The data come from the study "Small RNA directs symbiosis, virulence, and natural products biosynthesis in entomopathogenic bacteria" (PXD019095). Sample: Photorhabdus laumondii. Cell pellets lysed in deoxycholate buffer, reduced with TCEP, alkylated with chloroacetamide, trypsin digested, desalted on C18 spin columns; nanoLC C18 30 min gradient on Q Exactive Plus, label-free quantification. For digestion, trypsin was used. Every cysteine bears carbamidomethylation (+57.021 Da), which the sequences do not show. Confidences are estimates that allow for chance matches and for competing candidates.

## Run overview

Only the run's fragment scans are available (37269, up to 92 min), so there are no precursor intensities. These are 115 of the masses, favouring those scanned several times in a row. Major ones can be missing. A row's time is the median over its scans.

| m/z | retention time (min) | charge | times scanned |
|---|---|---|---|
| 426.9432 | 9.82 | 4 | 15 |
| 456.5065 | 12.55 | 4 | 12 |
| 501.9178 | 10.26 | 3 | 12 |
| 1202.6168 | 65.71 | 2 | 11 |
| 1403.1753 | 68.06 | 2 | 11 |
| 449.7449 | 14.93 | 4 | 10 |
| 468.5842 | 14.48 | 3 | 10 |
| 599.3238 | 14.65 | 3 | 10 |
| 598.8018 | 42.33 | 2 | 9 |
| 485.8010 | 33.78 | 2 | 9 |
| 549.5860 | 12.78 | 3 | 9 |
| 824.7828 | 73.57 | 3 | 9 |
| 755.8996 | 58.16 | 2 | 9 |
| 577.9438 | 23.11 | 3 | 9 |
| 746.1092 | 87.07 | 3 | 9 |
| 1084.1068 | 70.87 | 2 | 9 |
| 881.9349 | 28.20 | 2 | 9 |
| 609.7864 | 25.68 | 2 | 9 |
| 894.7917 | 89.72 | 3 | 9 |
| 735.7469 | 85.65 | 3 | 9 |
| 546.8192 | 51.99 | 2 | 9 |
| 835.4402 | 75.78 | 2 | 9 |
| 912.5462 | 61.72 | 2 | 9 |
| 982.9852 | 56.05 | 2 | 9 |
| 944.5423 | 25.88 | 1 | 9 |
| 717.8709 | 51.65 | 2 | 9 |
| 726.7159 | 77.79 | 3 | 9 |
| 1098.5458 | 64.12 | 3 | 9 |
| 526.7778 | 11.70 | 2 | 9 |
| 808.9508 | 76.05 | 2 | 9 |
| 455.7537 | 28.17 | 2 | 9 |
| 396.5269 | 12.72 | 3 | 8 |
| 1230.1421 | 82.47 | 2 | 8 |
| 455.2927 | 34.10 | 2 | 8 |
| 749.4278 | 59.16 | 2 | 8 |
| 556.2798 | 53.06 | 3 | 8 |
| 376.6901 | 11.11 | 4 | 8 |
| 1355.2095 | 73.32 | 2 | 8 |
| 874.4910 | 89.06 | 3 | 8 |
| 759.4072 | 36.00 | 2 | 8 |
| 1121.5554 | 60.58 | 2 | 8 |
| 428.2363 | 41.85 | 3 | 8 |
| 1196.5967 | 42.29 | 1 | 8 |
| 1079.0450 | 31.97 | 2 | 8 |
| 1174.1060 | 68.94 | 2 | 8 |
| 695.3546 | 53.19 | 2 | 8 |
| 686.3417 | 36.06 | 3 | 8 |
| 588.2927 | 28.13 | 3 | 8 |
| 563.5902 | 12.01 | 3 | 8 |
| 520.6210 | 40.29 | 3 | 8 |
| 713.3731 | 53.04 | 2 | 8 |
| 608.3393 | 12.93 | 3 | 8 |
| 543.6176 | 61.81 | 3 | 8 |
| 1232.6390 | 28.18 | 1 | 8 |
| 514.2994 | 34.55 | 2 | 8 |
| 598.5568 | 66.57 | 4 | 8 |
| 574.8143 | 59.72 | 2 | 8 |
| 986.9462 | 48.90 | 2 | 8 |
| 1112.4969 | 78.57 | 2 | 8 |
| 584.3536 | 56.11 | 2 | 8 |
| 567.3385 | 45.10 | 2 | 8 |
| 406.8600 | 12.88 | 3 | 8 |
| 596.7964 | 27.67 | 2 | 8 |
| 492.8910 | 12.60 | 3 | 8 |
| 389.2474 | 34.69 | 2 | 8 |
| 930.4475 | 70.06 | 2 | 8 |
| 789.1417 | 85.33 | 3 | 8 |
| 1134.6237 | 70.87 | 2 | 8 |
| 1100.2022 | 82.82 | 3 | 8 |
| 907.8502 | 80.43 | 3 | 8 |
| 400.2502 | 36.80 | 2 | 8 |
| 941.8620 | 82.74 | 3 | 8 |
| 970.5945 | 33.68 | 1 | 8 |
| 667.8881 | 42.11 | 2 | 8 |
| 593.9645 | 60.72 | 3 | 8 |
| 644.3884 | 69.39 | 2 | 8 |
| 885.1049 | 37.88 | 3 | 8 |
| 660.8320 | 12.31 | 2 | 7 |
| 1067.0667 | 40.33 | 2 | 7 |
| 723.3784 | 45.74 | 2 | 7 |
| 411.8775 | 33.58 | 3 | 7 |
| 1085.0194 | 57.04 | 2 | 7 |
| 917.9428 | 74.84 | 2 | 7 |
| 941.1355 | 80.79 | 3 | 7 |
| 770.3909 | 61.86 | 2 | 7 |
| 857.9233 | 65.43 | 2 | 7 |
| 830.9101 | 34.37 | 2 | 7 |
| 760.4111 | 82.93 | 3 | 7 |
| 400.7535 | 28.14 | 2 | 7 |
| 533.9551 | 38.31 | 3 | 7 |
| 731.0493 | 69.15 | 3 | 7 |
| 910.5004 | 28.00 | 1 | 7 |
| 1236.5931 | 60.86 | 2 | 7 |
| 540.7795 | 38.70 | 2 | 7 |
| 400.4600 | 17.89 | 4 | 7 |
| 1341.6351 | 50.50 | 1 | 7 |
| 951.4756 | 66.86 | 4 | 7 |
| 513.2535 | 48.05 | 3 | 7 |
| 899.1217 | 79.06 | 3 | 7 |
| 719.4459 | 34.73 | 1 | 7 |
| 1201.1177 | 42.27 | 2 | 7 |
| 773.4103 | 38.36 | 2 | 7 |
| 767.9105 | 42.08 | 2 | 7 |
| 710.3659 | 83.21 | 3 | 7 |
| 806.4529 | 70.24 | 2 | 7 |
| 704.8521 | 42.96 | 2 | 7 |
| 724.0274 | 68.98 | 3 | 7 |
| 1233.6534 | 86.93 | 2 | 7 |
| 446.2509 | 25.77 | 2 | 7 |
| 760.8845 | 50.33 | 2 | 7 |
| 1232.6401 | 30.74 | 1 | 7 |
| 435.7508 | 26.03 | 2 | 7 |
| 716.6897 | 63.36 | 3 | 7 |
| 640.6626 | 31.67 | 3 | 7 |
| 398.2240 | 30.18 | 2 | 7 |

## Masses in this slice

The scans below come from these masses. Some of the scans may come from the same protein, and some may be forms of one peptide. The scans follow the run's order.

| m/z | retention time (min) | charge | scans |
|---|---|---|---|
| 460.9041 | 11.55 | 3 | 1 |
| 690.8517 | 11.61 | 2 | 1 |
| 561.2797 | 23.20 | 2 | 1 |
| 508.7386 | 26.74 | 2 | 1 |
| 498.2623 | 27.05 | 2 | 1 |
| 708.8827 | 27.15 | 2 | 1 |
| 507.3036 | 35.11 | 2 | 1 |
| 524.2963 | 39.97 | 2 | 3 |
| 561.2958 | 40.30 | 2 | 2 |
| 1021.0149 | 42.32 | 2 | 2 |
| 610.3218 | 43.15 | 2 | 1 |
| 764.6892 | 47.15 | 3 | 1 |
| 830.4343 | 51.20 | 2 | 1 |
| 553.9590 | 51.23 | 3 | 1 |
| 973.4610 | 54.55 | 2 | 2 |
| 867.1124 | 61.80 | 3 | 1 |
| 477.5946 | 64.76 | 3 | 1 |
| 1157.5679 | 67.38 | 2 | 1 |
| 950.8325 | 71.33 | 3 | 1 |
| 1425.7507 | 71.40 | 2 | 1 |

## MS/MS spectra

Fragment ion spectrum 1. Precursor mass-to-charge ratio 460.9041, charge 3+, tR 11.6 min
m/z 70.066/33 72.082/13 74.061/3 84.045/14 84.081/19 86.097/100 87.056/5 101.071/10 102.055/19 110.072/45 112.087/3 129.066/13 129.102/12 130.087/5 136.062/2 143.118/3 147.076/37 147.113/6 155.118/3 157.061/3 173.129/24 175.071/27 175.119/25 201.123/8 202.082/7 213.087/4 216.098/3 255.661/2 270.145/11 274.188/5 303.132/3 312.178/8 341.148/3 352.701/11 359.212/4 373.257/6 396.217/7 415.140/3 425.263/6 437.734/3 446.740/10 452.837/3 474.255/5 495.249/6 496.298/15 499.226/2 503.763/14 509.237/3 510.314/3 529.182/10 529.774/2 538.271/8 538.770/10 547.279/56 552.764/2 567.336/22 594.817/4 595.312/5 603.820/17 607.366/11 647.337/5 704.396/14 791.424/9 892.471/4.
Explained peaks: 175.119 y1; 312.178 y2; 425.263 y3; 496.298 y4; 567.336 y5; 704.396 y6; 352.701 y6²⁺; 791.424 y7; 396.217 y7²⁺; 892.471 y8; 446.740 y8²⁺; 503.763 y9²⁺; 547.279 y10²⁺; 647.337 y12²⁺; 175.071 b2; 437.734 y8-H2O²⁺; 495.249 y9-NH3²⁺; 538.271 y10-H2O²⁺; 538.770 y10-NH3²⁺; 594.817 y11-H2O²⁺; 595.312 y11-NH3²⁺; 157.061 b2-H2O; 270.145 b3-H2O; 147.076 a2; 173.129 int. SL-CO; 201.123 int. SL; 202.082 int. SN; 216.098 int. NT; 303.132 int. SNT; 74.061 T immonium; 86.097 L/I immonium; 87.056 N immonium; 110.072 H immonium; 112.087 R-NH3 immonium
Plausible peptides:
  SSLSNTSHAAIHR (0.99)
From: Photorhabdus luminescens subsp. laumondii TTO1 complete genome segment 14/17 (plu3924, Q7N0G5)

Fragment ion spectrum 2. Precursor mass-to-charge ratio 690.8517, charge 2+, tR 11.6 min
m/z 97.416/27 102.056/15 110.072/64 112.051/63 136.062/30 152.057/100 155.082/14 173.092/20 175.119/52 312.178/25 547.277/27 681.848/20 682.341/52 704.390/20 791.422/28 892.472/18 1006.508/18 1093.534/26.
Same neutral mass as scan 1, at another charge and at about the same time. Recurring here: that scan's y1, y2, y6, y7, y8 and y10²⁺.
Explained peaks: 175.119 y1; 312.178 y2; 704.390 y6; 791.422 y7; 892.472 y8; 1006.508 y9; 1093.534 y10; 547.277 y10²⁺; 681.848 parent-H2O²⁺; 682.341 parent-NH3²⁺; 110.072 H immonium
Plausible peptides:
  SSLSNTSHAAIHR (0.99)
From: Photorhabdus luminescens subsp. laumondii TTO1 complete genome segment 14/17 (plu3924, Q7N0G5)

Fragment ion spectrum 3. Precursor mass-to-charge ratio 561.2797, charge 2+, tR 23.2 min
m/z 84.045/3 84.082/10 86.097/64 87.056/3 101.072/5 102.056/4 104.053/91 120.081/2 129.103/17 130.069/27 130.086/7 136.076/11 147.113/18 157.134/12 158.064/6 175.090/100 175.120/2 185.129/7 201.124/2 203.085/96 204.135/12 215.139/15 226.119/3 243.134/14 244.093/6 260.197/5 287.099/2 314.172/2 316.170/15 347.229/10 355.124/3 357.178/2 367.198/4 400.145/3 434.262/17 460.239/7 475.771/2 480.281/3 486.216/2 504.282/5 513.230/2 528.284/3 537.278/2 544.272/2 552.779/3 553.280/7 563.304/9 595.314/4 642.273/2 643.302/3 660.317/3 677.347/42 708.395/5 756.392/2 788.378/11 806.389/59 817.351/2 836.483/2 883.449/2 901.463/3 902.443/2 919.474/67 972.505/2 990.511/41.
Explained peaks: 147.113 y1; 260.197 y2; 347.229 y3; 434.262 y4; 563.304 y5; 677.347 y6; 806.389 y7; 919.474 y8; 460.239 y8²⁺; 990.511 y9; 203.085 b2; 316.170 b3; 129.103 y1-H2O; 130.086 y1-NH3; 660.317 y6-NH3; 788.378 y7-H2O; 901.463 y8-H2O; 902.443 y8-NH3; 972.505 y9-H2O; 175.090 a2; 157.134 int. AL-CO; 185.129 int. AL; 201.124 int. SL; 215.139 int. LE-CO; 243.134 int. LE; 244.093 int. EN; 314.172 int. ALE; 357.178 int. LEN; 486.216 int. LENE; 84.045 E-H2O immonium; 84.082 K-NH3 immonium; 86.097 L/I immonium; 87.056 N immonium; 102.056 E immonium; 104.053 M immonium
Plausible peptides:
  MALENESSLK (0.99)
From: Uncharacterized protein (GPY51_18235, A0A6L9JSF8)
Probably mixed in: DGNKLDLYGK [z=2] - 204.135 y2; 287.099 b3; 367.198 y3; 480.281 y4; 528.284 b5; 595.314 y5; 643.302 b6; 708.395 y6; 756.392 b7; 836.483 y7

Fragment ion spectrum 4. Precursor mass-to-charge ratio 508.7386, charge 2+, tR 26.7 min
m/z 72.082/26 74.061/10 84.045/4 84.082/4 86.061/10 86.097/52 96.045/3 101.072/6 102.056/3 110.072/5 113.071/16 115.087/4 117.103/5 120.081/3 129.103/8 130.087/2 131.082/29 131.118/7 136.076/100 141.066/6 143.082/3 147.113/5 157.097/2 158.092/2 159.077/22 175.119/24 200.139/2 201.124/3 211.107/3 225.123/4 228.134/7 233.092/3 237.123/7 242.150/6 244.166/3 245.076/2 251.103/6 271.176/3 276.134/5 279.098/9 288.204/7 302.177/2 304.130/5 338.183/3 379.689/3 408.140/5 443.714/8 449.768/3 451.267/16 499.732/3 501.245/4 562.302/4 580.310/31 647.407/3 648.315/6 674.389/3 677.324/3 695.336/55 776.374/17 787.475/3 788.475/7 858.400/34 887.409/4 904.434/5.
Explained peaks: 175.119 y1; 288.204 y2; 451.267 y3; 580.310 y4; 695.336 y5; 858.400 y6; 159.077 b2; 158.092 y1-NH3; 271.176 y2-NH3; 562.302 y4-H2O; 677.324 y5-H2O; 141.066 b2-H2O; 304.130 b3-H2O; 131.082 a2; 499.732 parent-H2O²⁺; 245.076 int. DE; 251.103 int. YD-CO; 279.098 int. YD; 408.140 int. YDE; 74.061 T immonium; 84.045 E-H2O immonium; 86.097 L/I immonium; 102.056 E immonium; 136.076 Y immonium
Plausible peptides:
  GTYDEYLR (0.99)
From: Probable ATP-binding protein YbiT (GPY51_00710, A0A6L9JII4)

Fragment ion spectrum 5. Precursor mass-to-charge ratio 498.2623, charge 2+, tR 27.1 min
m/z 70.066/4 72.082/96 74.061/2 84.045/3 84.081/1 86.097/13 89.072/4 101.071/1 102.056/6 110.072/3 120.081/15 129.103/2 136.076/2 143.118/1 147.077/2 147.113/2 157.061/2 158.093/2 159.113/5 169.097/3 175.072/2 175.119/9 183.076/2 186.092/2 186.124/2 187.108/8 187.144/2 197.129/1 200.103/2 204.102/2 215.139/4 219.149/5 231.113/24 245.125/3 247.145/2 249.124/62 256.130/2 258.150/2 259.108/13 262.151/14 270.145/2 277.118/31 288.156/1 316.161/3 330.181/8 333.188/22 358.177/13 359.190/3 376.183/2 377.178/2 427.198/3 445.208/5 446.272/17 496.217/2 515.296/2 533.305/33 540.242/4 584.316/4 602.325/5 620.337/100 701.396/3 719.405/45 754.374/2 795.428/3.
Explained peaks: 175.119 y1; 262.151 y2; 333.188 y3; 446.272 y4; 533.305 y5; 620.337 y6; 719.405 y7; 277.118 b2; 376.183 b3; 158.093 y1-NH3; 245.125 y2-NH3; 316.161 y3-NH3; 515.296 y5-H2O; 258.150 y5-H2O²⁺; 602.325 y6-H2O; 701.396 y7-H2O; 259.108 b2-H2O; 358.177 b3-H2O; 445.208 b4-H2O; 102.056 a1; 249.124 a2; 147.077 int. SS-CO; 157.061 int. SS-H2O; 159.113 int. VS-CO; 169.097 int. VS-H2O; 175.072 int. SS; 187.108 int. VS; 219.149 int. FV-CO; 247.145 int. FV; 270.145 int. SSL-H2O; 288.156 int. SSL; 359.190 int. SSLA; 72.082 V immonium; 84.045 E-H2O immonium; 86.097 L/I immonium; 120.081 F immonium
Plausible peptides:
  EFVSSLASR (0.99)
From: Probable ATP-binding protein YbiT (GPY51_00710, A0A6L9JII4)

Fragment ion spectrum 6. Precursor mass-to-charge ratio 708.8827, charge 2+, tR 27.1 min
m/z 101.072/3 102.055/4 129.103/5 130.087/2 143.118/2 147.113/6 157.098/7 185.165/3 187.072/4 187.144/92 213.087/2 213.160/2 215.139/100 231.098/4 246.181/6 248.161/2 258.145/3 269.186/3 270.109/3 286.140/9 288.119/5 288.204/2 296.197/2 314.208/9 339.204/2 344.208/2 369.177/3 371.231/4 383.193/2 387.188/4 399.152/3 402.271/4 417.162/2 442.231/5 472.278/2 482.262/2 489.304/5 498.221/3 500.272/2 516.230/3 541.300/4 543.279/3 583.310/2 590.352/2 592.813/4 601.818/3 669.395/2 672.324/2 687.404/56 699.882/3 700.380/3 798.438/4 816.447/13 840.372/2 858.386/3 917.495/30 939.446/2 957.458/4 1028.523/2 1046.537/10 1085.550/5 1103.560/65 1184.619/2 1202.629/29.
Explained peaks: 147.113 y1; 246.181 y2; 402.271 y4; 489.304 y5; 590.352 y6; 687.404 y7; 344.208 y7²⁺; 816.447 y8; 917.495 y9; 1046.537 y10; 1103.560 y11; 1202.629 y12; 601.818 y12²⁺; 215.139 b2; 314.208 b3; 371.231 b4; 500.272 b5; 129.103 y1-H2O; 130.087 y1-NH3; 472.278 y5-NH3; 669.395 y7-H2O; 798.438 y8-H2O; 1028.523 y10-H2O; 1085.550 y11-H2O; 543.279 y11-H2O²⁺; 1184.619 y12-H2O; 592.813 y12-H2O²⁺; 296.197 b3-H2O; 482.262 b5-H2O; 583.310 b6-H2O; 187.144 a2; 699.882 parent-H2O²⁺; 157.098 int. VG; 185.165 int. LV-CO; 187.072 int. GE; 213.087 int. ET-H2O; 213.160 int. LV; 231.098 int. ET; 270.109 int. GET-H2O; 286.140 int. VGE; 288.119 int. GET; 387.188 int. VGET; 417.162 int. GETE; 442.231 int. PTSGV; 541.300 int. PTSGVV; 102.055 E immonium; 700.380 parent-H2O²⁺ 13C
Plausible peptides:
  TLVGETEPTSGVVK (0.99)
From: Probable ATP-binding protein YbiT (GPY51_00710, A0A6L9JII4)

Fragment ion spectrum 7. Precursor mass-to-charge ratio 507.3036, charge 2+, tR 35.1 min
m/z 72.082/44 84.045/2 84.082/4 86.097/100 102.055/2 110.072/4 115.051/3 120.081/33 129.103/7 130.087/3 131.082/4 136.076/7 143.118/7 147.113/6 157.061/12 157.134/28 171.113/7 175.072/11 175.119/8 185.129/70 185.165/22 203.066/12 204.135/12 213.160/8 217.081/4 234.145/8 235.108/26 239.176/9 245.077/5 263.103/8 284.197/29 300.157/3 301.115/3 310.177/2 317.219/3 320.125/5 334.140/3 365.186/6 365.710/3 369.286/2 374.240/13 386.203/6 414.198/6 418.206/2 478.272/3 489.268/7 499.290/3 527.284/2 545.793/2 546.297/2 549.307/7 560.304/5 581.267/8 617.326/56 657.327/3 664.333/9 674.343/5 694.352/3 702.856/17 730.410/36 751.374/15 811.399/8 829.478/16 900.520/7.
Explained peaks: 147.113 y1; 204.135 y2; 317.219 y3; 374.240 y4; 489.268 y5; 560.304 y6; 617.326 y7; 730.410 y8; 365.710 y8²⁺; 829.478 y9; 900.520 y10; 185.129 b2; 284.197 b3; 129.103 y1-H2O; 130.087 y1-NH3; 157.134 a2; 143.118 int. AV-CO; 171.113 int. AV; 185.165 int. VI-CO; 213.160 int. VI; 301.115 int. GAN[Deamidated]G; 72.082 V immonium; 84.082 K-NH3 immonium; 86.097 L/I immonium
Plausible peptides:
  LAVIGAN[Deamidated]GIGK (0.99)
From: Probable ATP-binding protein YbiT (GPY51_00710, A0A6L9JII4)

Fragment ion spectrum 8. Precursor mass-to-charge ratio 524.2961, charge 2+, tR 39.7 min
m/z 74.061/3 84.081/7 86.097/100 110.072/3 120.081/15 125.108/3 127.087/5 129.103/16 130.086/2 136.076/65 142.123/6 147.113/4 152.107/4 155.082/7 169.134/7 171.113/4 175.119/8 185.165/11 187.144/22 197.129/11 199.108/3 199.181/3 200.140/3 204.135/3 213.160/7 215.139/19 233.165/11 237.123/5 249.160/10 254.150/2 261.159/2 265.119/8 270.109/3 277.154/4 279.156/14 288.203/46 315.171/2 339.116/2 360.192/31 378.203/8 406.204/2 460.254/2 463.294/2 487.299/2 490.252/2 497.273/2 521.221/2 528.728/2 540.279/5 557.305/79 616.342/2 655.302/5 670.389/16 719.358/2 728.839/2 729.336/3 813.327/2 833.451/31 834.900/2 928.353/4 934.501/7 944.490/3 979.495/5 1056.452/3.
Explained peaks: 175.119 y1; 288.203 y2; 460.254 y4; 557.305 y5; 279.156 y5²⁺; 670.389 y6; 833.451 y7; 934.501 y8; 215.139 b2; 378.203 b3; 540.279 y5-NH3; 197.129 b2-H2O; 360.192 b3-H2O; 187.144 a2; 127.087 int. PG-CO; 155.082 int. PG; 237.123 int. TY-CO; 249.160 int. YL-CO; 265.119 int. TY; 270.109 int. PGD; 277.154 int. YL; 74.061 T immonium; 86.097 L/I immonium; 136.076 Y immonium
Plausible peptides:
  LTYLPGDLR (0.99)
From: Uncharacterized protein (GPY51_18235, A0A6L9JSF8)

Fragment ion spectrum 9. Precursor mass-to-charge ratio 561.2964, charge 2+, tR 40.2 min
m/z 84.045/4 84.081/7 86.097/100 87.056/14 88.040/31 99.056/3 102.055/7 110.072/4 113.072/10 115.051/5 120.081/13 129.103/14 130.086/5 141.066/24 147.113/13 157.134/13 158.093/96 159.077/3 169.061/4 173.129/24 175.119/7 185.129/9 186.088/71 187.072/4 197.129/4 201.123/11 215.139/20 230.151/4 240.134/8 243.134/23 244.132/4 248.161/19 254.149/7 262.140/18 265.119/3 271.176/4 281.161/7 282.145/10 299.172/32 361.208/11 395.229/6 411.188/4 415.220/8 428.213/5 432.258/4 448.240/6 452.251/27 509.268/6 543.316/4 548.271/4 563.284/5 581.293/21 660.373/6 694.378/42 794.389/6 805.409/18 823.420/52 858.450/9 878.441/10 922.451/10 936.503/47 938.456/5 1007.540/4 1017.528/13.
Explained peaks: 147.113 y1; 248.161 y2; 395.229 y3; 452.251 y4; 581.293 y5; 694.378 y6; 823.420 y7; 936.503 y8; 1007.540 y9; 186.088 b2; 299.172 b3; 428.213 b4; 129.103 y1-H2O; 130.086 y1-NH3; 230.151 y2-H2O; 563.284 y5-H2O; 805.409 y7-H2O; 169.061 b2-NH3; 281.161 b3-H2O; 282.145 b3-NH3; 411.188 b4-NH3; 87.056 a1; 158.093 a2; 271.176 a3; 157.134 int. AL-CO; 159.077 int. EG-CO; 185.129 int. AL; 187.072 int. EG; 215.139 int. LE-CO; 243.134 int. LE; 84.045 E-H2O immonium; 84.081 K-NH3 immonium; 86.097 L/I immonium; 102.055 E immonium; 120.081 F immonium
Plausible peptides:
  NALELEGFTK (0.99)
From: Probable ATP-binding protein YbiT (GPY51_00710, A0A6L9JII4)

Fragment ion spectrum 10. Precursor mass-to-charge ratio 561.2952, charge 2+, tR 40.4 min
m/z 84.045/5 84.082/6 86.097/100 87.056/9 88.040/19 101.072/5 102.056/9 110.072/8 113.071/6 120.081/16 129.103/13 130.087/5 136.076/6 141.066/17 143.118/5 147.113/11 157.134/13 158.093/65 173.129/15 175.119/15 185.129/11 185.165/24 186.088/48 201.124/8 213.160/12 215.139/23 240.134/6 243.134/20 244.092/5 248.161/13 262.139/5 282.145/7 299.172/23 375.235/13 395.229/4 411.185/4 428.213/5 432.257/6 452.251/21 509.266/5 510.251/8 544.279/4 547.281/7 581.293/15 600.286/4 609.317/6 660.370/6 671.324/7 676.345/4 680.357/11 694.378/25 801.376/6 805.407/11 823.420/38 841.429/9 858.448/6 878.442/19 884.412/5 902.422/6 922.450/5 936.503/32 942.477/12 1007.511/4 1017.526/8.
The same precursor as scan 9 and at about the same time. The peaks in common include that scan's y1, y2, y3, y4, y5, y6, y7 and y8.
Explained peaks: 147.113 y1; 248.161 y2; 395.229 y3; 452.251 y4; 581.293 y5; 694.378 y6; 823.420 y7; 936.503 y8; 186.088 b2; 299.172 b3; 428.213 b4; 129.103 y1-H2O; 130.087 y1-NH3; 805.407 y7-H2O; 282.145 b3-NH3; 411.185 b4-NH3; 87.056 a1; 158.093 a2; 157.134 int. AL-CO; 185.129 int. AL; 215.139 int. LE-CO; 243.134 int. LE; 84.045 E-H2O immonium; 84.082 K-NH3 immonium; 86.097 L/I immonium; 102.056 E immonium; 120.081 F immonium
Plausible peptides:
  NALELEGFTK (0.99)
From: Probable ATP-binding protein YbiT (GPY51_00710, A0A6L9JII4)

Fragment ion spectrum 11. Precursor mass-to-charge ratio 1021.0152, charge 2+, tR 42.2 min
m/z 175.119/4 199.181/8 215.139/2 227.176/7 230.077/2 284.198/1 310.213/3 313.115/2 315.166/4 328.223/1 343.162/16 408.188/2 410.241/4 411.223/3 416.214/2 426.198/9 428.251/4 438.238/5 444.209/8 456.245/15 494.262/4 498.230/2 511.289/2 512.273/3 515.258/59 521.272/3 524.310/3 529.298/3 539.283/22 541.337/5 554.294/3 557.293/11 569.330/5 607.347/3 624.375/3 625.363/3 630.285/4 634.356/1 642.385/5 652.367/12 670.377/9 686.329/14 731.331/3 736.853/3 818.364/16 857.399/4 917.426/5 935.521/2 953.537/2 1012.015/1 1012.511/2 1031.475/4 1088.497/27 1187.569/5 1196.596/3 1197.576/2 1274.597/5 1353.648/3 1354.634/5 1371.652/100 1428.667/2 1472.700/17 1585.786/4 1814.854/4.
Explained peaks: 175.119 y1; 515.258 y4; 630.285 y5; 731.331 y6; 818.364 y7; 917.426 y8; 1031.475 y9; 1088.497 y10; 1187.569 y11; 1274.597 y12; 1371.652 y13; 686.329 y13²⁺; 1472.700 y14; 736.853 y14²⁺; 1585.786 y15; 1814.854 y18; 227.176 b2; 284.198 b3; 456.245 b5; 569.330 b6; 670.377 b7; 953.537 b10; 498.230 y4-NH3; 1353.648 y13-H2O; 1354.634 y13-NH3; 438.238 b5-H2O; 652.367 b7-H2O; 935.521 b10-H2O; 199.181 a2; 428.251 a5; 541.337 a6; 642.385 a7; 1012.015 parent-H2O²⁺; 215.139 int. LT; 230.077 int. GGD; 343.162 int. LGGD; 554.294 int. PSVGNV; 1012.511 parent-H2O²⁺ 13C
Plausible peptides:
  ILGGDLTPSVGNVSTDPNER (0.99)
From: Probable ATP-binding protein YbiT (GPY51_00710, A0A6L9JII4)

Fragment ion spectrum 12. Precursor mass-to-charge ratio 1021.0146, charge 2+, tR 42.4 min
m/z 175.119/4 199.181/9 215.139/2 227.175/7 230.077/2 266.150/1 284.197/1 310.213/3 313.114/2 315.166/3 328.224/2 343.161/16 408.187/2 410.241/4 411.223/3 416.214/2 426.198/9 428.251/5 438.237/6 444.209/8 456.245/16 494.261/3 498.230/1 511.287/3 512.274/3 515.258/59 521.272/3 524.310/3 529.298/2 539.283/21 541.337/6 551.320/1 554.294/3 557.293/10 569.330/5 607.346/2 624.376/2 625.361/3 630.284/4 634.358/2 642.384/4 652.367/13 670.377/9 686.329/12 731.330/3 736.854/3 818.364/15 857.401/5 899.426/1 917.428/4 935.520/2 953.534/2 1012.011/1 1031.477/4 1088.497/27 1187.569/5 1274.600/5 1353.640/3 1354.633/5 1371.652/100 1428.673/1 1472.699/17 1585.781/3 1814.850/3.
The same precursor as scan 11 and at about the same time. Recurring here: scan 11's y11, y12, y13, y13²⁺, y14, y14²⁺, y15 and y18.
Explained peaks: 175.119 y1; 515.258 y4; 630.284 y5; 731.330 y6; 818.364 y7; 917.428 y8; 1031.477 y9; 1088.497 y10; 1187.569 y11; 1274.600 y12; 1371.652 y13; 686.329 y13²⁺; 1472.699 y14; 736.854 y14²⁺; 1585.781 y15; 1814.850 y18; 227.175 b2; 284.197 b3; 456.245 b5; 569.330 b6; 670.377 b7; 953.534 b10; 498.230 y4-NH3; 899.426 y8-H2O; 1353.640 y13-H2O; 1354.633 y13-NH3; 438.237 b5-H2O; 551.320 b6-H2O; 652.367 b7-H2O; 935.520 b10-H2O; 199.181 a2; 428.251 a5; 541.337 a6; 642.384 a7; 1012.011 parent-H2O²⁺; 215.139 int. LT; 230.077 int. GGD; 343.161 int. LGGD; 554.294 int. PSVGNV
Plausible peptides:
  ILGGDLTPSVGNVSTDPNER (0.99)
From: Probable ATP-binding protein YbiT (GPY51_00710, A0A6L9JII4)

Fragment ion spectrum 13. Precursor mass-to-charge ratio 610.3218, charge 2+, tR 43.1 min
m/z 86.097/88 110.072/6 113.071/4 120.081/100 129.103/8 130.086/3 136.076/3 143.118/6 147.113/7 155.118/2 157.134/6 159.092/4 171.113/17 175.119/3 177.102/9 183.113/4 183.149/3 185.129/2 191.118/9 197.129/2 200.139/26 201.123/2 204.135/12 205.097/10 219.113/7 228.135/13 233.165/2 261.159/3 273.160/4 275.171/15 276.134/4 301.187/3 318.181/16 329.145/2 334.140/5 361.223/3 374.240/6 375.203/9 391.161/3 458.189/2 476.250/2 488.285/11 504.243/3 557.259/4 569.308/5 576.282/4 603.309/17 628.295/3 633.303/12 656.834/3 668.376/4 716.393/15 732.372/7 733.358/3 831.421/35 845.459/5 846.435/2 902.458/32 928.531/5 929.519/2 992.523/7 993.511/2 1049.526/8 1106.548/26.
Explained peaks: 147.113 y1; 204.135 y2; 275.171 y3; 374.240 y4; 488.285 y5; 603.309 y6; 716.393 y7; 831.421 y8; 902.458 y9; 1049.526 y10; 1106.548 y11; 171.113 b2; 318.181 b3; 504.243 b5; 129.103 y1-H2O; 130.086 y1-NH3; 143.118 a2; 476.250 a5; 177.102 int. GF-CO; 191.118 int. FA-CO; 205.097 int. GF; 219.113 int. FA; 228.135 int. VAG; 276.134 int. GFA; 329.145 int. DNV; 334.140 int. FAD; 391.161 int. GFAD; 458.189 int. DIDN; 86.097 L/I immonium; 120.081 F immonium
Plausible peptides:
  IGFADIDNVAGK (0.99)
From: Uncharacterized protein (GPY51_18235, A0A6L9JSF8)

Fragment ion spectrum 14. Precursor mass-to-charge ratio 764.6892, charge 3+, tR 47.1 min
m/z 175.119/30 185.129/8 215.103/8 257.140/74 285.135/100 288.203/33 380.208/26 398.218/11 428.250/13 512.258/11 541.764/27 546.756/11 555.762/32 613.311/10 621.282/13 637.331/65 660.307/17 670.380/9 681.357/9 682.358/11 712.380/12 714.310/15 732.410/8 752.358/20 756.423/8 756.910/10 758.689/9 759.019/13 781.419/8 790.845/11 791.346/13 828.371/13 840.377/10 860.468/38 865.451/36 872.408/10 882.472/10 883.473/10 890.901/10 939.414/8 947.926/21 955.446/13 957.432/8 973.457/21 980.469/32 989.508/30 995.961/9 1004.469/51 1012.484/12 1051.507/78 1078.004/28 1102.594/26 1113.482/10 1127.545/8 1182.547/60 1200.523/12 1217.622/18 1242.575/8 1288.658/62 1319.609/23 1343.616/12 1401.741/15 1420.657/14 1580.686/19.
Explained peaks: 175.119 y1; 288.203 y2; 637.331 y5; 752.358 y6; 980.469 y8; 1051.507 y9; 1182.547 y10; 1319.609 y11; 660.307 y11²⁺; 1420.657 y12; 1580.686 y13; 790.845 y13²⁺; 840.377 y14²⁺; 890.901 y15²⁺; 947.926 y16²⁺; 1004.469 y17²⁺; 1078.004 y18²⁺; 285.135 b2; 398.218 b3; 512.258 b4; 613.311 b5; 712.380 b6; 872.408 b7; 973.457 b8; 555.762 b9²⁺; 621.282 b10²⁺; 714.310 b12²⁺; 828.371 b14²⁺; 939.414 y16-NH3²⁺; 995.961 y17-NH3²⁺; 380.208 b3-H2O; 955.446 b8-H2O; 546.756 b9-H2O²⁺; 257.140 a2; 758.689 parent-H2O³⁺; 759.019 parent-NH3³⁺; 428.250 int. LNTV; 791.346 y13²⁺ 13C
Plausible peptides:
  HFLNTVCTHMADLDYGELR (0.99)
From: Probable ATP-binding protein YbiT (GPY51_00710, A0A6L9JII4)

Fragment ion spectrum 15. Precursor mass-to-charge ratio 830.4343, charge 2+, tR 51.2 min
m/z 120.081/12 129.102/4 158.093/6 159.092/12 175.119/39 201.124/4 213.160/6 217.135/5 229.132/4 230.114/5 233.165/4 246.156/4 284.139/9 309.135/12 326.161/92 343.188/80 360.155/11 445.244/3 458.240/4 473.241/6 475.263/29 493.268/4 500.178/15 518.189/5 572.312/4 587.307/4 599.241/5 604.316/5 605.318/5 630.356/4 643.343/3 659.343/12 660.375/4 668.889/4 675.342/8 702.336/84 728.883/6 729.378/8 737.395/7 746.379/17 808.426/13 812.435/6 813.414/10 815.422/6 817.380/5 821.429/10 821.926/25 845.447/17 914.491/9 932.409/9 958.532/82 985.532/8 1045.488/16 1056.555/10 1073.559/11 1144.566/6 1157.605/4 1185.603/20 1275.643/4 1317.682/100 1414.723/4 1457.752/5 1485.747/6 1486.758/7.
Explained peaks: 175.119 y1; 246.156 y2; 475.263 y4; 675.342 y6; 746.379 y7; 845.447 y8; 958.532 y9; 1073.559 y10; 1317.682 y12; 659.343 y12²⁺; 737.395 y13²⁺; 343.188 b2; 587.307 b4; 702.336 b5; 815.422 b6; 914.491 b7; 985.532 b8; 493.268 b8²⁺; 1056.555 b9; 1185.603 b10; 1414.723 b12; 1485.747 b13; 158.093 y1-NH3; 229.132 y2-NH3; 458.240 y4-NH3; 728.883 y13-NH3²⁺; 326.161 b2-NH3; 1157.605 a10; 1457.752 a13; 821.429 parent-H2O²⁺; 821.926 parent-NH3²⁺; 213.160 int. IV; 230.114 int. TQ; 360.155 int. PFD; 473.241 int. PFDI; 572.312 int. PFDIV; 643.343 int. PFDIVA; 120.081 F immonium; 159.092 W immonium; 729.378 y13-NH3²⁺ 13C; 1486.758 b13 13C
Plausible peptides:
  WRPFDIVAAETQAR (0.99)
From: Uncharacterized protein (GPY51_18235, A0A6L9JSF8)

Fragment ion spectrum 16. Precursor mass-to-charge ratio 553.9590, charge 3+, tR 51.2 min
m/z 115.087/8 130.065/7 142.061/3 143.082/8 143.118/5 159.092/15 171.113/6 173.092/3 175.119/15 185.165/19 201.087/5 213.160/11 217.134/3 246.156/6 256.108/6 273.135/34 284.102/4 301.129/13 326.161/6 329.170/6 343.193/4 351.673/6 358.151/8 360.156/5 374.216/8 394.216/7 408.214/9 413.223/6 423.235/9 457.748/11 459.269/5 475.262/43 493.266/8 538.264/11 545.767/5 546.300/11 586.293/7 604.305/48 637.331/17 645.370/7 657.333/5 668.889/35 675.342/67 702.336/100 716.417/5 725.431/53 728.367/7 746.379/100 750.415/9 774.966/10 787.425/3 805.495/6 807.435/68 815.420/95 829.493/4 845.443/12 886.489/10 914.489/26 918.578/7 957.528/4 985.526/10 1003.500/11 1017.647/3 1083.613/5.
Same neutral mass as scan 15, at another charge and at about the same time. The peaks in common include scan 15's b8, b8²⁺, y1, y2, y4, y6, y7 and y8.
Explained peaks: 175.119 y1; 246.156 y2; 374.216 y3; 475.262 y4; 604.305 y5; 675.342 y6; 746.379 y7; 845.443 y8; 702.336 b5; 351.673 b5²⁺; 815.420 b6; 408.214 b6²⁺; 914.489 b7; 457.748 b7²⁺; 985.526 b8; 493.266 b8²⁺; 586.293 y5-H2O; 657.333 y6-H2O; 329.170 y6-H2O²⁺; 728.367 y7-H2O; 326.161 b2-NH3; 787.425 a6; 886.489 a7; 957.528 a8; 115.087 int. AA-CO; 143.082 int. AA; 143.118 int. VA-CO; 171.113 int. VA; 173.092 int. AE-CO; 201.087 int. AE; 360.156 int. PFD; 159.092 W immonium
Plausible peptides:
  WRPFDIVAAETQAR (0.99)
From: Uncharacterized protein (GPY51_18235, A0A6L9JSF8)
Probably mixed in: LVLPRPEIVVSGINR [z=3] - 213.160 b2; 459.269 y4; 546.300 y5; 645.370 y6; 805.495 b7; 918.578 b8; 1017.647 b9; 1083.613 y10

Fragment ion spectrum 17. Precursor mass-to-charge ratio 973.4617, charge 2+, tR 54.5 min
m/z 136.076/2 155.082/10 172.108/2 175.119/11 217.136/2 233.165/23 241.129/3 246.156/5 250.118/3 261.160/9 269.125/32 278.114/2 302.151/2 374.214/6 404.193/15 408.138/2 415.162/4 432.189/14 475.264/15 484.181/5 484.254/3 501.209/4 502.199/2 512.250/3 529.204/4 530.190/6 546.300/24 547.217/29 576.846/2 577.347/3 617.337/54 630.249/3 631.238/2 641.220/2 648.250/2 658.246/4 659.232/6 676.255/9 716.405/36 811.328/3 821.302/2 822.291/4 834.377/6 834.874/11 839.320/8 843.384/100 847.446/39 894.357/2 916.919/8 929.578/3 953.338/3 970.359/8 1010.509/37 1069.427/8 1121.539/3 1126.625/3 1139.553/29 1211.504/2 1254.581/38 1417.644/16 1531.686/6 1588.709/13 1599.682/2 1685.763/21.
Explained peaks: 175.119 y1; 246.156 y2; 374.214 y3; 475.264 y4; 546.300 y5; 617.337 y6; 716.405 y7; 847.446 y8; 1010.509 y9; 1139.553 y10; 1254.581 y11; 1417.644 y12; 1531.686 y13; 1588.709 y14; 1685.763 y15; 843.384 y15²⁺; 916.919 y16²⁺; 261.160 b2; 1121.539 y10-H2O; 834.377 y15-H2O²⁺; 834.874 y15-NH3²⁺; 512.250 b5-NH3; 233.165 a2; 155.082 int. PG; 250.118 int. NY-CO; 269.125 int. PGN; 278.114 int. NY; 302.151 int. FPG; 408.138 int. YDE; 432.189 int. PGNY; 547.217 int. PGNYD; 676.255 int. PGNYDE; 136.076 Y immonium
Plausible peptides:
  LFPGNYDEYMVAATQAR (0.99)
From: Probable ATP-binding protein YbiT (GPY51_00710, A0A6L9JII4)

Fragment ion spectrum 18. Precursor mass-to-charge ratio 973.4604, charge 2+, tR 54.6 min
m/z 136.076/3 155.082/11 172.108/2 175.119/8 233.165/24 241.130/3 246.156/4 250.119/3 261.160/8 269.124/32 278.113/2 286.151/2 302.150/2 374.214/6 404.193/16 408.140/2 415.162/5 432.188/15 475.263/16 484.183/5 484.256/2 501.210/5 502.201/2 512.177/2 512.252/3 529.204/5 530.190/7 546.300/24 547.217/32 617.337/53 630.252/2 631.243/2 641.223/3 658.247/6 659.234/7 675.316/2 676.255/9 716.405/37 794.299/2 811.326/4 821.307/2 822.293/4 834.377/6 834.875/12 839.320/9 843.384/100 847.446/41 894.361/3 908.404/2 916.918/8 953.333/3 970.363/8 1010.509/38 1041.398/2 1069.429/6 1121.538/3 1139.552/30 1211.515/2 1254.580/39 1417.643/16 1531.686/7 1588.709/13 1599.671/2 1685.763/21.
The same precursor as scan 17 and at about the same time. The peaks in common include that scan's y10, y11, y12, y13, y14, y15, y15²⁺ and y16²⁺.
Explained peaks: 175.119 y1; 246.156 y2; 374.214 y3; 475.263 y4; 546.300 y5; 617.337 y6; 716.405 y7; 847.446 y8; 1010.509 y9; 1139.552 y10; 1254.580 y11; 1417.643 y12; 1531.686 y13; 1588.709 y14; 1685.763 y15; 843.384 y15²⁺; 916.918 y16²⁺; 261.160 b2; 1121.538 y10-H2O; 834.377 y15-H2O²⁺; 834.875 y15-NH3²⁺; 908.404 y16-NH3²⁺; 512.252 b5-NH3; 675.316 b6-NH3; 233.165 a2; 155.082 int. PG; 250.119 int. NY-CO; 269.124 int. PGN; 278.113 int. NY; 302.150 int. FPG; 408.140 int. YDE; 432.188 int. PGNY; 547.217 int. PGNYD; 676.255 int. PGNYDE; 136.076 Y immonium
Plausible peptides:
  LFPGNYDEYMVAATQAR (0.99)
From: Probable ATP-binding protein YbiT (GPY51_00710, A0A6L9JII4)

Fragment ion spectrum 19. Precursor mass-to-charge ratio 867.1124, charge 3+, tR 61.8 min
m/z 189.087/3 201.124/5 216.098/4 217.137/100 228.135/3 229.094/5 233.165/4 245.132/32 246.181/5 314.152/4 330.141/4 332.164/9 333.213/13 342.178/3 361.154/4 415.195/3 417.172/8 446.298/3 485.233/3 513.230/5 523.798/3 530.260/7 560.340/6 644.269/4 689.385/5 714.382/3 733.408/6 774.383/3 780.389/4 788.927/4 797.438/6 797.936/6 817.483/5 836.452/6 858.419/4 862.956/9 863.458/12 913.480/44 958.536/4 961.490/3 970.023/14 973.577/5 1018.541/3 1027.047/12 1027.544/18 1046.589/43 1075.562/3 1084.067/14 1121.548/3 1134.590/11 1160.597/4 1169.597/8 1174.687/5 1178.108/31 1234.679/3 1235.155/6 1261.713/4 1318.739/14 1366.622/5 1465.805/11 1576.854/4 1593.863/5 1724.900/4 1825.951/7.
Explained peaks: 246.181 y2; 333.213 y3; 446.298 y4; 560.340 y5; 689.385 y6; 836.452 y7; 1046.589 y9; 523.798 y9²⁺; 1174.687 y10; 1261.713 y11; 1318.739 y12; 1465.805 y13; 733.408 y13²⁺; 1593.863 y14; 797.438 y14²⁺; 1724.900 y15; 862.956 y15²⁺; 1825.951 y16; 913.480 y16²⁺; 970.023 y17²⁺; 1027.047 y18²⁺; 1084.067 y19²⁺; 1134.590 y20²⁺; 1178.108 y21²⁺; 245.132 b2; 332.164 b3; 774.383 b7; 788.927 y14-NH3²⁺; 1075.562 y19-NH3²⁺; 1169.597 y21-NH3²⁺; 314.152 b3-H2O; 644.269 b6-NH3; 217.137 a2; 189.087 int. ST; 201.124 int. LS; 216.098 int. TN; 228.135 int. NI; 229.094 int. NN; 330.141 int. TNN; 342.178 int. NNI; 361.154 int. TMQ; 417.172 int. STNN; 714.382 int. PLFENI; 797.936 y14²⁺ 13C; 863.458 y15²⁺ 13C; 1027.544 y18²⁺ 13C
Plausible peptides:
  MLSTNNITMQFGSKPLFENISVK (0.99)
From: Probable ATP-binding protein YbiT (GPY51_00710, A0A6L9JII4)

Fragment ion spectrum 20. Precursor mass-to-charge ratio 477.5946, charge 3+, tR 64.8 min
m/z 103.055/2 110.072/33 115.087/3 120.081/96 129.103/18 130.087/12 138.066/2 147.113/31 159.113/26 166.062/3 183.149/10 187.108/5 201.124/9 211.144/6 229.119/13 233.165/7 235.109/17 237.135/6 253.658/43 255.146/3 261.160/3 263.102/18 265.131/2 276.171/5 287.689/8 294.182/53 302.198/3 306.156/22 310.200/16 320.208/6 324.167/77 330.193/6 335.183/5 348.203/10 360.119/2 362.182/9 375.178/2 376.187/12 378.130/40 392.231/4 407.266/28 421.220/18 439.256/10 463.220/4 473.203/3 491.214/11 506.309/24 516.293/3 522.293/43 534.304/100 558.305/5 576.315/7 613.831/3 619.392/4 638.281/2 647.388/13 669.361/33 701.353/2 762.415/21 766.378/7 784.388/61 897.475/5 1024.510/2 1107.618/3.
Explained peaks: 147.113 y1; 294.182 y2; 407.266 y3; 522.293 y4; 669.361 y5; 335.183 y5²⁺; 784.388 y6; 897.475 y7; 1107.618 y9; 187.108 b2; 324.167 b3; 421.220 b4; 534.304 b5; 647.388 b6; 762.415 b7; 1024.510 b9; 129.103 y1-H2O; 130.087 y1-NH3; 276.171 y2-H2O; 766.378 y6-H2O; 613.831 y10-H2O²⁺; 306.156 b3-H2O; 516.293 b5-H2O; 159.113 a2; 506.309 a5; 619.392 a6; 183.149 int. PL-CO; 201.124 int. ID-CO; 211.144 int. PL; 229.119 int. ID; 233.165 int. LF-CO; 235.109 int. DF-CO; 237.135 int. VH; 261.160 int. LF; 263.102 int. DF; 348.203 int. HPL; 376.187 int. IDF; 378.130 int. DFD; 439.256 int. PLID; 491.214 int. IDFD; 701.353 int. PLIDFD; 110.072 H immonium; 120.081 F immonium
Plausible peptides:
  SVHPLIDFDLFK (0.99)
From: Photorhabdus luminescens subsp. laumondii TTO1 complete genome segment 14/17 (plu3924, Q7N0G5)

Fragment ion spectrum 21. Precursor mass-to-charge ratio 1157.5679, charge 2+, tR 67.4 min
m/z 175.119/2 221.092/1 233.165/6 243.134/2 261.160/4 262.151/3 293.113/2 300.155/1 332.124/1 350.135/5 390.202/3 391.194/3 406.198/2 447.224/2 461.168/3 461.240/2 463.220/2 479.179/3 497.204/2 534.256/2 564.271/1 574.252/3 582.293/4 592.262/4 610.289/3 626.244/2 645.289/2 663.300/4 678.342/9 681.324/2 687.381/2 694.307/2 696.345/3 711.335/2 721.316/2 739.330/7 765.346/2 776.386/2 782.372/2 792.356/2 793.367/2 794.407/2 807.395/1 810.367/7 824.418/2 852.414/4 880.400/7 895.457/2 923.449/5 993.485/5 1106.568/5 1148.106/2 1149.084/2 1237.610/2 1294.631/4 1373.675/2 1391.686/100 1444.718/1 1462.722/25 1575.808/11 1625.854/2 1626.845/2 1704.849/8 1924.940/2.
Explained peaks: 175.119 y1; 262.151 y2; 391.194 y3; 678.342 y6; 793.367 y7; 880.400 y8; 993.485 y9; 1106.568 y10; 1237.610 y11; 1294.631 y12; 1391.686 y13; 696.345 y13²⁺; 1462.722 y14; 1575.808 y15; 1704.849 y16; 1924.940 y18; 261.160 b2; 390.202 b3; 447.224 b4; 610.289 b5; 739.330 b6; 852.414 b7; 923.449 b8; 1373.675 y13-H2O; 1444.718 y14-H2O; 721.316 b6-H2O; 233.165 a2; 582.293 a5; 711.335 a6; 824.418 a7; 895.457 a8; 221.092 int. GY; 243.134 int. IE; 293.113 int. YE; 300.155 int. IEG; 332.124 int. EGY-H2O; 350.135 int. EGY; 406.198 int. YEL; 463.220 int. IEGY; 479.179 int. EGYE
Plausible peptides:
  FIEGYELAPGMLLSDSTVESR (0.99)
From: Uncharacterized protein (GPY51_18235, A0A6L9JSF8)

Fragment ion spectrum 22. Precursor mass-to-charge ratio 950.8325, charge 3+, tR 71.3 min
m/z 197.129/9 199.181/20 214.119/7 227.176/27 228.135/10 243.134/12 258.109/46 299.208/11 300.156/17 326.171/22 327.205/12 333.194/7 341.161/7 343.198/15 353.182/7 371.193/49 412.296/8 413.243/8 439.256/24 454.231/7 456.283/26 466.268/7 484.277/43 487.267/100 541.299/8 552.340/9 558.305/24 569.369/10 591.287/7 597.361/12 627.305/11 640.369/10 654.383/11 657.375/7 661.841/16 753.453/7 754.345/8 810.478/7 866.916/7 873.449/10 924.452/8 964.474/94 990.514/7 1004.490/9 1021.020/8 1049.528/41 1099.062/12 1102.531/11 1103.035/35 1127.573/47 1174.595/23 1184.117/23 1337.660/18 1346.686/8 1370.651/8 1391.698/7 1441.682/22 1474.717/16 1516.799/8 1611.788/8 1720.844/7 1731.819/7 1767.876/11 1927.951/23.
Explained peaks: 333.194 y2; 487.267 y4; 558.305 y5; 657.375 y6; 873.449 y8; 1004.490 y9; 1174.595 y11; 1337.660 y12; 1474.717 y13; 1731.819 y15; 1927.951 y17; 964.474 y17²⁺; 1021.020 y18²⁺; 1049.528 y19²⁺; 1099.062 y20²⁺; 1127.573 y21²⁺; 1184.117 y22²⁺; 258.109 b3; 371.193 b4; 484.277 b5; 597.361 b6; 654.383 b7; 753.453 b8; 810.478 b9; 353.182 b4-H2O; 466.268 b5-H2O; 343.198 a4; 456.283 a5; 569.369 a6; 197.129 int. PV; 199.181 int. LL-CO; 214.119 int. GVG; 227.176 int. LL; 243.134 int. EL; 300.156 int. GEL; 326.171 int. PVE; 327.205 int. LGVG; 341.161 int. PGW; 413.243 int. GELL; 439.256 int. IPVE; 454.231 int. PVEQ; 591.287 int. PVEQH; 754.345 int. PVEQHY
Plausible peptides:
  AGELLLGVGIPVEQHYGLMSEVAPGWK (0.99)
From: Probable ATP-binding protein YbiT (GPY51_00710, A0A6L9JII4)

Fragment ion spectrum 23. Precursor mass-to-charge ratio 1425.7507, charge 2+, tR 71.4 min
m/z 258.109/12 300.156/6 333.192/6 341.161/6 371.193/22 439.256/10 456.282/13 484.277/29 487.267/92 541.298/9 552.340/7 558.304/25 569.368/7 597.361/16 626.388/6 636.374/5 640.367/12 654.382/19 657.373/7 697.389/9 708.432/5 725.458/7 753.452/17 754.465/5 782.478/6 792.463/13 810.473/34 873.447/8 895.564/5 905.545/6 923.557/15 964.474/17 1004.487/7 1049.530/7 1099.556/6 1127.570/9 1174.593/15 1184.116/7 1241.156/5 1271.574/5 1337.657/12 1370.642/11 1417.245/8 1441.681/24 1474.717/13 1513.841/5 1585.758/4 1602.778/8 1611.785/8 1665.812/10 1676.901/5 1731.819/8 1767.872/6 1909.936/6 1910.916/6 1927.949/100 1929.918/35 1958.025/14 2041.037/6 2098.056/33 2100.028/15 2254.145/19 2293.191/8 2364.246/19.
Same neutral mass as scan 22, at another charge and at about the same time. The peaks in common include that scan's y12, y13, y15, y17, y17²⁺, y19²⁺, y21²⁺ and y22²⁺.
Explained peaks: 333.192 y2; 487.267 y4; 558.304 y5; 657.373 y6; 873.447 y8; 1004.487 y9; 1174.593 y11; 1337.657 y12; 1474.717 y13; 1602.778 y14; 1731.819 y15; 1927.949 y17; 964.474 y17²⁺; 2041.037 y18; 2098.056 y19; 1049.530 y19²⁺; 2254.145 y21; 1127.570 y21²⁺; 1184.116 y22²⁺; 258.109 b3; 371.193 b4; 484.277 b5; 597.361 b6; 654.382 b7; 753.452 b8; 810.473 b9; 923.557 b10; 1513.841 b15; 1676.901 b16; 2293.191 b22; 2364.246 b23; 1099.556 y10-H2O; 1585.758 y14-NH3; 1909.936 y17-H2O; 1910.916 y17-NH3; 636.374 b7-H2O; 792.463 b9-H2O; 905.545 b10-H2O; 456.282 a5; 569.368 a6; 626.388 a7; 725.458 a8; 782.478 a9; 895.564 a10; 1417.245 parent-NH3²⁺; 300.156 int. GEL; 341.161 int. PGW; 439.256 int. IPVE; 754.465 b8 13C
Plausible peptides:
  AGELLLGVGIPVEQHYGLMSEVAPGWK (0.99)
From: Probable ATP-binding protein YbiT (GPY51_00710, A0A6L9JII4)

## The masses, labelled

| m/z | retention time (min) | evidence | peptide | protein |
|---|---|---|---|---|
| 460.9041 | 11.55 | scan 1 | SSLSNTSHAAIHR | Photorhabdus luminescens subsp. laumondii TTO1 complete genome segment 14/17 (Q7N0G5) |
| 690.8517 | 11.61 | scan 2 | SSLSNTSHAAIHR | Photorhabdus luminescens subsp. laumondii TTO1 complete genome segment 14/17 (Q7N0G5) |
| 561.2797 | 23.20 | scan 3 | MALENESSLK | Uncharacterized protein (A0A6L9JSF8) |
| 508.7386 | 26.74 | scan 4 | GTYDEYLR | Probable ATP-binding protein YbiT (A0A6L9JII4) |
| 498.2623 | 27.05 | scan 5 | EFVSSLASR | Probable ATP-binding protein YbiT (A0A6L9JII4) |
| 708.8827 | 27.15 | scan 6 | TLVGETEPTSGVVK | Probable ATP-binding protein YbiT (A0A6L9JII4) |
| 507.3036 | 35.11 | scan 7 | LAVIGAN[Deamidated]GIGK | Probable ATP-binding protein YbiT (A0A6L9JII4) |
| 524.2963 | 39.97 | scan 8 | LTYLPGDLR | Uncharacterized protein (A0A6L9JSF8) |
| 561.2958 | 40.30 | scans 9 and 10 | NALELEGFTK | Probable ATP-binding protein YbiT (A0A6L9JII4) |
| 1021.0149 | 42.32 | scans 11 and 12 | ILGGDLTPSVGNVSTDPNER | Probable ATP-binding protein YbiT (A0A6L9JII4) |
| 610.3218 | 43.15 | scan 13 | IGFADIDNVAGK | Uncharacterized protein (A0A6L9JSF8) |
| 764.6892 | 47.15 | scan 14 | HFLNTVCTHMADLDYGELR | Probable ATP-binding protein YbiT (A0A6L9JII4) |
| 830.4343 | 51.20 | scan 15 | WRPFDIVAAETQAR | Uncharacterized protein (A0A6L9JSF8) |
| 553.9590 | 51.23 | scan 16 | WRPFDIVAAETQAR | Uncharacterized protein (A0A6L9JSF8) |
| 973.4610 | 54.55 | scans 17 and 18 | LFPGNYDEYMVAATQAR | Probable ATP-binding protein YbiT (A0A6L9JII4) |
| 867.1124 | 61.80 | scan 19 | MLSTNNITMQFGSKPLFENISVK | Probable ATP-binding protein YbiT (A0A6L9JII4) |
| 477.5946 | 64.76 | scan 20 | SVHPLIDFDLFK | Photorhabdus luminescens subsp. laumondii TTO1 complete genome segment 14/17 (Q7N0G5) |
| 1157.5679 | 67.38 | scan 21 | FIEGYELAPGMLLSDSTVESR | Uncharacterized protein (A0A6L9JSF8) |
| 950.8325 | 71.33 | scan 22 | AGELLLGVGIPVEQHYGLMSEVAPGWK | Probable ATP-binding protein YbiT (A0A6L9JII4) |
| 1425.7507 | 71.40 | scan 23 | AGELLLGVGIPVEQHYGLMSEVAPGWK | Probable ATP-binding protein YbiT (A0A6L9JII4) |

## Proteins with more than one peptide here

- Scans 1, 2 and 20: 2 peptides of Photorhabdus luminescens subsp. laumondii TTO1 complete genome segment 14/17 (plu3924, Q7N0G5). These scans cover residues 251-262 and 494-506 of its 507 residues.
- Scans 3, 8, 13, 15, 16 and 21: 5 peptides of Uncharacterized protein (GPY51_18235, A0A6L9JSF8). These scans cover residues 43-51, 109-120, 176-189, 207-216 and 256-276 of its 298 residues.
- Scans 4, 5, 6, 7, 9, 10, 11, 12, 14, 17, 18, 19, 22 and 23: 10 peptides of Probable ATP-binding protein YbiT (GPY51_00710, A0A6L9JII4). These scans cover residues 1-23, 46-65, 135-161, 213-248, 318-327, 348-358, 364-377, 496-504 and 518-525 of its 531 residues.